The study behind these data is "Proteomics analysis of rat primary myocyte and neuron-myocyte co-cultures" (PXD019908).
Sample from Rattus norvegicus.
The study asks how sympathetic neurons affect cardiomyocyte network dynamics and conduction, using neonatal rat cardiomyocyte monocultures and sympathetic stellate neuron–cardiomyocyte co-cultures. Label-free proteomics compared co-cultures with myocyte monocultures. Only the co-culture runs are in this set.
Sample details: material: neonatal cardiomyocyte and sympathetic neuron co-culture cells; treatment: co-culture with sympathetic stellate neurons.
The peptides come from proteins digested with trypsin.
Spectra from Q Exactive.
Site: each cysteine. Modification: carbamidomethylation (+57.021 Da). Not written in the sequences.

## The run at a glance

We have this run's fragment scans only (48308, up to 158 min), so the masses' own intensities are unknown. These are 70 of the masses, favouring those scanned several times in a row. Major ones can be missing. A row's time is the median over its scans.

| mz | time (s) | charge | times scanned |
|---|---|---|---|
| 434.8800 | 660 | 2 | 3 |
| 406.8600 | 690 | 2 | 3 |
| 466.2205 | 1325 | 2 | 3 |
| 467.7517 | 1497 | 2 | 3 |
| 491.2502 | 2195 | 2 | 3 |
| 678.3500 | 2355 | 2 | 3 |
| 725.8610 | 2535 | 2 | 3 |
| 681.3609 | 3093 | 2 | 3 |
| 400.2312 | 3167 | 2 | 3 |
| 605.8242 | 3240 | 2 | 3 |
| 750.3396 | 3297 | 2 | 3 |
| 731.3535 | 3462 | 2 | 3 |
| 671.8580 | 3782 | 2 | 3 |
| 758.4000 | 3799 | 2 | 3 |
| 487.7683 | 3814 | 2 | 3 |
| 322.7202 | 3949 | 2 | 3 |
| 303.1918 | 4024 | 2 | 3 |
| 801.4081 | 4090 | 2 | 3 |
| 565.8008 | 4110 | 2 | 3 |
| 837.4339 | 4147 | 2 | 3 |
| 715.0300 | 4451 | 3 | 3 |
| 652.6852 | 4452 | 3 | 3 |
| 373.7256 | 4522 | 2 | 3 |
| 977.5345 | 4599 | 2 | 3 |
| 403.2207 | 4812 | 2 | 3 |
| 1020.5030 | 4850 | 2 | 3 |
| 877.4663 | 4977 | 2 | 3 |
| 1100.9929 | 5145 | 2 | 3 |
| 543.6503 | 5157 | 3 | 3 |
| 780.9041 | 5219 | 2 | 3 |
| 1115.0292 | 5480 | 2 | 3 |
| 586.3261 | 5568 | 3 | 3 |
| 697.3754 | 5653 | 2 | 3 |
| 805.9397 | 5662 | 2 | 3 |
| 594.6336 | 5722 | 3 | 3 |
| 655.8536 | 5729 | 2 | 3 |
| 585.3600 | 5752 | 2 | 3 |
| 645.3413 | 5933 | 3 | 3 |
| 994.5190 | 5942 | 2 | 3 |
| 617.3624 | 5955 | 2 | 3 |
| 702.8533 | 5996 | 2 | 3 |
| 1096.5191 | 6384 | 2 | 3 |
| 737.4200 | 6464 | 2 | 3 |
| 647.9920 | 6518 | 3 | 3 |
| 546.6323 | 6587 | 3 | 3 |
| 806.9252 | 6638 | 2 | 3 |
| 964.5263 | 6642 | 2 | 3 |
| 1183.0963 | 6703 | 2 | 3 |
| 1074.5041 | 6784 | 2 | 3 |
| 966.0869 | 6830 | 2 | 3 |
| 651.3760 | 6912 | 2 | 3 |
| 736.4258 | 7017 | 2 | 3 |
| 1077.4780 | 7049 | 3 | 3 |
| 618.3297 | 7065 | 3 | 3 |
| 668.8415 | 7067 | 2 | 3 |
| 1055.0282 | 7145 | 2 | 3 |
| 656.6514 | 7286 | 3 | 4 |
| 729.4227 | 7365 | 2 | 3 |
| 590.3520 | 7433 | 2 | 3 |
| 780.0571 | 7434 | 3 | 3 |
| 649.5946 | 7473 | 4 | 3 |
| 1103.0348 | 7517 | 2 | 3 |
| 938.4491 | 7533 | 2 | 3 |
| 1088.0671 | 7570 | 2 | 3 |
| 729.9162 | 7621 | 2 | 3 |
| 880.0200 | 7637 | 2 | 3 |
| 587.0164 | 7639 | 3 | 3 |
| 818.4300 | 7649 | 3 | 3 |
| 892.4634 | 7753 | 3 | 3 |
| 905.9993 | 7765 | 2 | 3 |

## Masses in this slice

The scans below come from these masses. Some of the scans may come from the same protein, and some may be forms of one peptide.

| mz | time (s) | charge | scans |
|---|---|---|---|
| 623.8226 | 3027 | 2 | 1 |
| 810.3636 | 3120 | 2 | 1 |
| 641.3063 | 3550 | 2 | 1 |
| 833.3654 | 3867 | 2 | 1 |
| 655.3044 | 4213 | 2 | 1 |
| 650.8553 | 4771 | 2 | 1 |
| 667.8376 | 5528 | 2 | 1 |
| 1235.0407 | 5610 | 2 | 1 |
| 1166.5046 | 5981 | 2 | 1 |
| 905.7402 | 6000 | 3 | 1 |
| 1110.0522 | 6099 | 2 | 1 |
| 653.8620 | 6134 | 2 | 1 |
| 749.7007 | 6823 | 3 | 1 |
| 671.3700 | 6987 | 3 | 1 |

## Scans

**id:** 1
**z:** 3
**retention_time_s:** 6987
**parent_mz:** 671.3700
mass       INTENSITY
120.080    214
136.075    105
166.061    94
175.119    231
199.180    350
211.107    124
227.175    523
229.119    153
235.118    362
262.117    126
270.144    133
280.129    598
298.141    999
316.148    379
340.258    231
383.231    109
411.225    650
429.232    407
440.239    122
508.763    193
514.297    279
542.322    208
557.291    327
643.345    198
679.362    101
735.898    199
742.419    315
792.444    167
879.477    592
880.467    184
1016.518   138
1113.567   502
Ranked matches:
#1 (fo)-LSSLIILMPHHVEPLER 90%
Matched peaks: 175.12 [y(1)], 514.30 [y(4)], 643.35 [y(5)], 742.42 [y(6)], 879.48 [y(7)], 440.24 [y(7)^2+], 1016.52 [y(8)], 508.76 [y(8)^2+], 1113.57 [y(9)], 557.29 [y(9)^2+], 679.36 [y(11)^2+], 735.90 [y(12)^2+], 792.44 [y(13)^2+], 229.12 [b(2)], 316.15 [b(3)], 429.23 [b(4)], 542.32 [b(5)], 211.11 [b(2)-18], 298.14 [b(3)-18], 411.23 [b(4)-18], 199.18 [int LI-28], 227.18 [int LI], 235.12 [int PH], 340.26 [int LII]

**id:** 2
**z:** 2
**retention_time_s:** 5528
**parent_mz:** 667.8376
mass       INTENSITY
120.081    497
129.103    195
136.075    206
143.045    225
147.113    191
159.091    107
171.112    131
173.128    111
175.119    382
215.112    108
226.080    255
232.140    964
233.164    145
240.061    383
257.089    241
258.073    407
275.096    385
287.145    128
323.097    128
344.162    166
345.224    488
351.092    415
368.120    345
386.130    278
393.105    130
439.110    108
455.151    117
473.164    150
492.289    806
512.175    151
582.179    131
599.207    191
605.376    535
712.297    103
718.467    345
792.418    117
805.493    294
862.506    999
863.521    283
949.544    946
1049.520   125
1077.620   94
Ranked matches:
#1 (fo)-DNQSGSLLFIGR 85%
Matched peaks: 175.12 [y(1)], 232.14 [y(2)], 345.22 [y(3)], 492.29 [y(4)], 605.38 [y(5)], 718.47 [y(6)], 805.49 [y(7)], 862.51 [y(8)], 949.54 [y(9)], 258.07 [b(2)], 386.13 [b(3)], 473.16 [b(4)], 215.11 [y(2)-17], 240.06 [b(2)-18], 368.12 [b(3)-18], 455.15 [b(4)-18], 512.18 [b(5)-18], 599.21 [b(6)-18], 171.11 [int IG], 120.08 [imm F]

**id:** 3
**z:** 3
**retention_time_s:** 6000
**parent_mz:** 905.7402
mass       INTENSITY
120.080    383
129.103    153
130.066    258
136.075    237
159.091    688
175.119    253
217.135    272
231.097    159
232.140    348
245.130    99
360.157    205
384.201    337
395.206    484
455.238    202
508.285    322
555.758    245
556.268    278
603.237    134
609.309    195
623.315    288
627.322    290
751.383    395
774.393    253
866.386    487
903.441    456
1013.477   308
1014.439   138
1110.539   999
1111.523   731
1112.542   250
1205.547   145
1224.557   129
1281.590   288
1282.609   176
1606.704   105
Ranked matches:
#1 VFHATAFEWDTEGNPFDQDIYGR 99%
Matched peaks: 175.12 [y(1)], 232.14 [y(2)], 395.21 [y(3)], 508.29 [y(4)], 623.32 [y(5)], 751.38 [y(6)], 866.39 [y(7)], 1013.48 [y(8)], 1110.54 [y(9)], 555.76 [y(9)^2+], 1224.56 [y(10)], 1281.59 [y(11)], 384.20 [b(3)], 455.24 [b(4)], 627.32 [b(6)], 774.39 [b(7)], 903.44 [b(8)], 609.31 [b(6)-18], 217.14 [int PF-28], 231.10 [int TE], 245.13 [int PF], 360.16 [int PFD], 603.24 [int PFDQD], 120.08 [imm F], 136.08 [imm Y], 159.09 [imm W]

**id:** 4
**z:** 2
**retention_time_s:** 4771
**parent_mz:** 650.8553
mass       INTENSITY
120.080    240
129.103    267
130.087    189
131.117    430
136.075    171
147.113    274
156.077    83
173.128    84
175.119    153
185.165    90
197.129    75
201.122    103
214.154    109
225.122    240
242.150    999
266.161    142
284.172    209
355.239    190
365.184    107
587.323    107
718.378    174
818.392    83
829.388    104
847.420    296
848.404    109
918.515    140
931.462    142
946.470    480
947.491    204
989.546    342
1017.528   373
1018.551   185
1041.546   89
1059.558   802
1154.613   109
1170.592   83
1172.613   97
Ranked matches:
#1 LQLVEMPLAHK and a sodium ion in place of a proton (+21.982 Da), position not fixed by the fragments 90%
Matched peaks: 147.11 [y(1)], 284.17 [y(2)], 847.42 [y(7)], 946.47 [y(8)], 1059.56 [y(9)], 242.15 [b(2)], 355.24 [b(3)], 1017.53 [b(9)], 1154.61 [b(10)], 129.10 [y(1)-18], 130.09 [y(1)-17], 266.16 [y(2)-18], 829.39 [y(7)-18], 1041.55 [y(9)-18], 1170.59 [y(10)-17], 225.12 [b(2)-17], 587.32 [b(5)-18], 214.15 [a(2)], 989.55 [a(9)]

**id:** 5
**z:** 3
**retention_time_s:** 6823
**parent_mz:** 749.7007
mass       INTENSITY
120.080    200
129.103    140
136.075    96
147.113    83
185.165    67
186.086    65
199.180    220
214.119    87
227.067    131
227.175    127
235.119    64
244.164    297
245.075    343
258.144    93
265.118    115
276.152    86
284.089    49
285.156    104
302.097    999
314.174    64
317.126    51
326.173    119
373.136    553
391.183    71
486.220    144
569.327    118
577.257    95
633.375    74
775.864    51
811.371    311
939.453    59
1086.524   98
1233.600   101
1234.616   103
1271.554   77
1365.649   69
Ranked matches:
#1 (fo)-TDGALLVNAMFFKPHWDEK 90%
Matched peaks: 147.11 [y(1)], 276.15 [y(2)], 391.18 [y(3)], 577.26 [y(4)], 811.37 [y(6)], 939.45 [y(7)], 1086.52 [y(8)], 1233.60 [y(9)], 245.08 [b(2)], 302.10 [b(3)], 373.14 [b(4)], 486.22 [b(5)], 129.10 [y(1)-18], 258.14 [y(2)-18], 227.07 [b(2)-18], 284.09 [b(3)-18], 186.09 [int NA], 199.18 [int LL-28], 214.12 [int VN], 227.18 [int LL], 235.12 [int PH], 285.16 [int VNA], 317.13 [int NAM], 120.08 [imm F]

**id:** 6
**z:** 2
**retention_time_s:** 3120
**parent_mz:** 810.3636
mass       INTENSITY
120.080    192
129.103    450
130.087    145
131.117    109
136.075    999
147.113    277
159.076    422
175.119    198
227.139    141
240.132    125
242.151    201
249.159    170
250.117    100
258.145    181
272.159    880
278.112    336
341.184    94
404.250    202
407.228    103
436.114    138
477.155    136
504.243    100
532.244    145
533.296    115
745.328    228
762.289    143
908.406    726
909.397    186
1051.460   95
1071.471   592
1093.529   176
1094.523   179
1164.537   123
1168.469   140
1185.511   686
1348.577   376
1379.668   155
Ranked matches:
#1 TGLYNYYD(-h2o)DEKEK 45%
#2 TGLYNYYDD(-h2o)EKEK 45%
Too few site-determining ions to place the modification firmly.
Matched peaks, assuming the first: 147.11 [y(1)], 404.25 [y(3)], 533.30 [y(4)], 745.33 [y(6)], 908.41 [y(7)], 1071.47 [y(8)], 1185.51 [y(9)], 1348.58 [y(10)], 159.08 [b(2)], 272.16 [b(3)], 129.10 [y(1)-18], 130.09 [y(1)-17], 258.15 [y(2)-18], 1168.47 [y(9)-17], 532.24 [b(5)-17], 278.11 [int YN], 136.08 [imm Y]

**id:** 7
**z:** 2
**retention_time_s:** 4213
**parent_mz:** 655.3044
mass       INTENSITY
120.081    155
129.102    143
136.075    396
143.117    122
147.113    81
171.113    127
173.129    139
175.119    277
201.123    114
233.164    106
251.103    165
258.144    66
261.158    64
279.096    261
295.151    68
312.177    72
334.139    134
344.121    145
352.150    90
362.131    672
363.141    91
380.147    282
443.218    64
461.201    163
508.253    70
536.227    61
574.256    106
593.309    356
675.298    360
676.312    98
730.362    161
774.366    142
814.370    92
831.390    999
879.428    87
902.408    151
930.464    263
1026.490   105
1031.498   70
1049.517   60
Ranked matches:
#1 (fo)-SYTVGVTMMHR 90%
Matched peaks: 175.12 [y(1)], 312.18 [y(2)], 443.22 [y(3)], 574.26 [y(4)], 675.30 [y(5)], 774.37 [y(6)], 831.39 [y(7)], 930.46 [y(8)], 1031.50 [y(9)], 279.10 [b(2)], 380.15 [b(3)], 536.23 [b(5)], 295.15 [y(2)-17], 814.37 [y(7)-17], 362.13 [b(3)-18], 461.20 [b(4)-18], 251.10 [a(2)], 352.15 [a(3)], 173.13 [int TV-28], 201.12 [int TV], 258.14 [int TVG], 136.08 [imm Y]

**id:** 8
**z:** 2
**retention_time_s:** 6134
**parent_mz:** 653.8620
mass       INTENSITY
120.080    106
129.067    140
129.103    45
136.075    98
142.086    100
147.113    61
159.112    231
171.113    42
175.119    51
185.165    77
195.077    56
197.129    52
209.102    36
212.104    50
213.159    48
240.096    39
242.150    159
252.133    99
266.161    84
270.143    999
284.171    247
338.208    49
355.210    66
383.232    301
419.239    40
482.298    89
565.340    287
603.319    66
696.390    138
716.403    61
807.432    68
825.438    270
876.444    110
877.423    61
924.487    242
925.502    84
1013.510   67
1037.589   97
Ranked matches:
#1 (fo)-LQLVEMPLAHK 90%
Matched peaks: 147.11 [y(1)], 284.17 [y(2)], 355.21 [y(3)], 565.34 [y(5)], 696.39 [y(6)], 825.44 [y(7)], 924.49 [y(8)], 1037.59 [y(9)], 142.09 [b(1)], 270.14 [b(2)], 383.23 [b(3)], 482.30 [b(4)], 129.10 [y(1)-18], 266.16 [y(2)-18], 807.43 [y(7)-18], 252.13 [b(2)-18], 242.15 [a(2)], 185.17 [int LV-28], 209.10 [int AH], 213.16 [int LV], 419.24 [int PLAH]

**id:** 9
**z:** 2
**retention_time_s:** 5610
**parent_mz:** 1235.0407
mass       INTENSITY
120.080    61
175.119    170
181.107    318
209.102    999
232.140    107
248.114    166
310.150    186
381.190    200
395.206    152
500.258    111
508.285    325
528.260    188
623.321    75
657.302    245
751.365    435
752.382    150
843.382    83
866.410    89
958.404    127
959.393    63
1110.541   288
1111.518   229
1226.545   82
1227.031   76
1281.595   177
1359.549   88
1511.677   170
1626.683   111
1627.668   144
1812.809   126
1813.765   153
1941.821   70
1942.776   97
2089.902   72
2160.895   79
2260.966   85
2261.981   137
Compared with scan 3, the neutral mass is about 246.13 Da lighter. The peaks in common include that scan's y(1), y(2), y(3), y(4), y(5), y(9) and y(11). Shifted by that mass: scan 3's b(4) to 209.10 (b(2) here), b(6) to 381.19 (b(4) here), b(7) to 528.26 (b(5) here), b(8) to 657.30 (b(6) here).
Ranked matches:
#1 HATAFEWDTEGNPFDQDIYGR 99%
Matched peaks: 175.12 [y(1)], 232.14 [y(2)], 395.21 [y(3)], 508.29 [y(4)], 623.32 [y(5)], 751.37 [y(6)], 866.41 [y(7)], 1110.54 [y(9)], 1281.60 [y(11)], 1511.68 [y(13)], 1626.68 [y(14)], 1812.81 [y(15)], 1941.82 [y(16)], 2260.97 [y(19)], 209.10 [b(2)], 310.15 [b(3)], 381.19 [b(4)], 528.26 [b(5)], 657.30 [b(6)], 843.38 [b(7)], 958.40 [b(8)], 1359.55 [b(12)], 181.11 [a(2)], 500.26 [a(5)], 1226.55 [precursor-17^2+], 120.08 [imm F], 2261.98 [y(19) 13C]

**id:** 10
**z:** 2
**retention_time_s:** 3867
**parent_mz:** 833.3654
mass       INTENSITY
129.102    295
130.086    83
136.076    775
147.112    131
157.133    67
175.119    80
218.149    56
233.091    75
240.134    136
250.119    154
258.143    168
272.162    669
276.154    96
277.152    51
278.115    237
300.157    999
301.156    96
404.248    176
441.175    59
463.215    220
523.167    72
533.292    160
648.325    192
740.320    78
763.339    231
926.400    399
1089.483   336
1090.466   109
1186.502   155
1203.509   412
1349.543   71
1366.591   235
Ranked matches:
#1 (fo)-TGLYNYYDDEKEK 90%
Matched peaks: 147.11 [y(1)], 276.15 [y(2)], 404.25 [y(3)], 533.29 [y(4)], 648.33 [y(5)], 763.34 [y(6)], 926.40 [y(7)], 1089.48 [y(8)], 1203.51 [y(9)], 1366.59 [y(10)], 300.16 [b(3)], 463.22 [b(4)], 740.32 [b(6)], 129.10 [y(1)-18], 130.09 [y(1)-17], 258.14 [y(2)-18], 1186.50 [y(9)-17], 1349.54 [y(10)-17], 272.16 [a(3)], 250.12 [int YN-28], 277.15 [int LY], 278.12 [int YN], 441.18 [int YNY], 523.17 [int YDDE], 136.08 [imm Y]

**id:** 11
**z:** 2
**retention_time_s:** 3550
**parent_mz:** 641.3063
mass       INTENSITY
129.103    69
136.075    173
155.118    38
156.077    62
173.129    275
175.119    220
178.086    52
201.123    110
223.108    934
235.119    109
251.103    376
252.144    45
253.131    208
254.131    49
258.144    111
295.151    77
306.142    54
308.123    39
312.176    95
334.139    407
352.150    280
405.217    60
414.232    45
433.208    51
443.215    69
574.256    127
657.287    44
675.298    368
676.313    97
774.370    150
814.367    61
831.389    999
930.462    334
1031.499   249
Compared with scan 7, the neutral mass is about 28.00 Da lighter. Recurring here: that scan's y(2), y(3), y(4), y(5), y(6), y(7), y(8) and y(9). Moved by the same mass: that scan's b(2) to 251.10, b(3) to 352.15.
Ranked matches:
#1 SYTVGVTMMHR 99%
Matched peaks: 175.12 [y(1)], 312.18 [y(2)], 443.22 [y(3)], 574.26 [y(4)], 675.30 [y(5)], 774.37 [y(6)], 831.39 [y(7)], 930.46 [y(8)], 1031.50 [y(9)], 251.10 [b(2)], 352.15 [b(3)], 295.15 [y(2)-17], 657.29 [y(5)-18], 814.37 [y(7)-17], 334.14 [b(3)-18], 433.21 [b(4)-18], 223.11 [a(2)], 173.13 [int TV-28], 201.12 [int TV], 258.14 [int TVG], 136.08 [imm Y]

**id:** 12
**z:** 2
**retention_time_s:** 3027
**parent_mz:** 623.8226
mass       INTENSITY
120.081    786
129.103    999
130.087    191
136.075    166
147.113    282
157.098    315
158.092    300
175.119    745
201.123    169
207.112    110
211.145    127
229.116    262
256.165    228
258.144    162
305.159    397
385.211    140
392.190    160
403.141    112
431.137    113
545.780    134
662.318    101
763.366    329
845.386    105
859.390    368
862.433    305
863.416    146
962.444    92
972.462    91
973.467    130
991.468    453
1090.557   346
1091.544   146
Ranked matches:
#1 GVVEVTHDLQK with a sodium ion in place of a proton (+21.982 Da); the site is not settled 90%
Matched peaks: 147.11 [y(1)], 662.32 [y(5)], 763.37 [y(6)], 862.43 [y(7)], 991.47 [y(8)], 1090.56 [y(9)], 545.78 [y(9)^2+], 157.10 [b(2)], 256.17 [b(3)], 385.21 [b(4)], 859.39 [b(8)], 972.46 [b(9)], 130.09 [y(1)-17], 258.14 [y(2)-17], 973.47 [y(8)-18], 129.10 [a(2)], 201.12 [int VT], 229.12 [int VE]

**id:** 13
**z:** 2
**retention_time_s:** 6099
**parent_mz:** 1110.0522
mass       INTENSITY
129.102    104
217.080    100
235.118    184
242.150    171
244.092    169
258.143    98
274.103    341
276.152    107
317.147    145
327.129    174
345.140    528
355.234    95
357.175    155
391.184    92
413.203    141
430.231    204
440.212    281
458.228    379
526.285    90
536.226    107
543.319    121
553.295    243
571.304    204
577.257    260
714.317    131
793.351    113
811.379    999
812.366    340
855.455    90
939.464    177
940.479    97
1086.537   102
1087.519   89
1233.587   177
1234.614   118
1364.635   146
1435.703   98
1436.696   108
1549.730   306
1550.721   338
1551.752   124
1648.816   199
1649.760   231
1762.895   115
Against scan 5, the neutral mass is about 27.99 Da lighter. Recurring here: scan 5's y(2), y(3), y(4), y(6), y(7), y(8) and y(9). Moved by the same mass: scan 5's b(2) to 217.08, b(3) to 274.10, b(4) to 345.14, b(5) to 458.23.
Ranked matches:
#1 TDGALLVNAMFFKPHWDEK 99%
Matched peaks: 276.15 [y(2)], 391.18 [y(3)], 577.26 [y(4)], 714.32 [y(5)], 811.38 [y(6)], 939.46 [y(7)], 1086.54 [y(8)], 1233.59 [y(9)], 1364.64 [y(10)], 1435.70 [y(11)], 1549.73 [y(12)], 1648.82 [y(13)], 217.08 [b(2)], 274.10 [b(3)], 345.14 [b(4)], 458.23 [b(5)], 571.30 [b(6)], 855.46 [b(9)], 129.10 [y(1)-18], 258.14 [y(2)-18], 793.35 [y(6)-18], 327.13 [b(4)-18], 440.21 [b(5)-18], 553.30 [b(6)-18], 317.15 [a(4)], 430.23 [a(5)], 235.12 [int PH], 242.15 [int GAL], 244.09 [int DGA], 355.23 [int GALL], 357.18 [int DGAL], 536.23 [int PHWD], 1436.70 [y(11) 13C], 1550.72 [y(12) 13C]

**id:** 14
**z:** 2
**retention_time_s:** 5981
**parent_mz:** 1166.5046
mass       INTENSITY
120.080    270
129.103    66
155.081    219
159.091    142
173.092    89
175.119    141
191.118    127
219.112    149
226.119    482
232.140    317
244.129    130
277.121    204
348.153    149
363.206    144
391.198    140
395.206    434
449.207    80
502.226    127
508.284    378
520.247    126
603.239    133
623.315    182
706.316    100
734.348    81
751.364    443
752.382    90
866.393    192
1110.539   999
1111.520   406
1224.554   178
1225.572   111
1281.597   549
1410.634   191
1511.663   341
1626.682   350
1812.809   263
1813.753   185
Relative to scan 9, the neutral mass is about 137.07 Da lighter. Shared peaks include that scan's y(5), y(6), y(7), y(9), y(11), y(13), y(14) and y(15). Moved by the same mass: that scan's b(5) to 391.20 (b(4) here), b(7) to 706.32 (b(6) here).
Ranked matches:
#1 ATAFEWDTEGNPFDQDIYGR 99%
Matched peaks: 175.12 [y(1)], 232.14 [y(2)], 395.21 [y(3)], 508.28 [y(4)], 623.32 [y(5)], 751.36 [y(6)], 866.39 [y(7)], 1110.54 [y(9)], 1224.55 [y(10)], 1281.60 [y(11)], 1410.63 [y(12)], 1511.66 [y(13)], 1626.68 [y(14)], 1812.81 [y(15)], 173.09 [b(2)], 244.13 [b(3)], 391.20 [b(4)], 520.25 [b(5)], 706.32 [b(6)], 734.35 [y(6)-17], 155.08 [b(2)-18], 226.12 [b(3)-18], 502.23 [b(5)-18], 191.12 [int AF-28], 219.11 [int AF], 348.15 [int AFE], 603.24 [int PFDQD], 120.08 [imm F], 159.09 [imm W]

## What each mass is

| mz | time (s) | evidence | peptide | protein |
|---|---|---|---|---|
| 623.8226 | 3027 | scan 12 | GVVEVTHDLQK with a sodium ion in place of a proton (+21.982 Da) (unlocalised) | Serpinh1 |
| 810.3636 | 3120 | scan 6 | TGLYNYYD(-h2o)DEKEK (site uncertain) | Serpinh1 |
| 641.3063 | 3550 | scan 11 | SYTVGVTMMHR | Serpinh1 |
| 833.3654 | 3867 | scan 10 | (fo)-TGLYNYYDDEKEK | Serpinh1 |
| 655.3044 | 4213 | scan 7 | (fo)-SYTVGVTMMHR | Serpinh1 |
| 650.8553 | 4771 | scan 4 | LQLVEMPLAHK with a sodium ion in place of a proton (+21.982 Da); the site is not settled | Serpinh1 |
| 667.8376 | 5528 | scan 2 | (fo)-DNQSGSLLFIGR | Serpinh1 |
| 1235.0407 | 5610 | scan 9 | HATAFEWDTEGNPFDQDIYGR | Serpinh1 |
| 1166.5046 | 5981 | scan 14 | ATAFEWDTEGNPFDQDIYGR | Serpinh1 |
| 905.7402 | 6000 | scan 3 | VFHATAFEWDTEGNPFDQDIYGR | Serpinh1 |
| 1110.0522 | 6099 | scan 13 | TDGALLVNAMFFKPHWDEK | Serpinh1 |
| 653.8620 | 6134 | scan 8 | (fo)-LQLVEMPLAHK | Serpinh1 |
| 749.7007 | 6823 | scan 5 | (fo)-TDGALLVNAMFFKPHWDEK | Serpinh1 |
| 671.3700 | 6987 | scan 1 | (fo)-LSSLIILMPHHVEPLER | Serpinh1 |

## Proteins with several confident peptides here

- Scans 1, 2, 3, 4, 5, 6, 7, 8, 9, 10, 11, 12, 13 and 14: 10 peptides of Serpin H1 (Serpinh1, P29457). These scans cover residues 194-212, 228-279, 308-318, 350-372 and 393-404 of its 417 residues.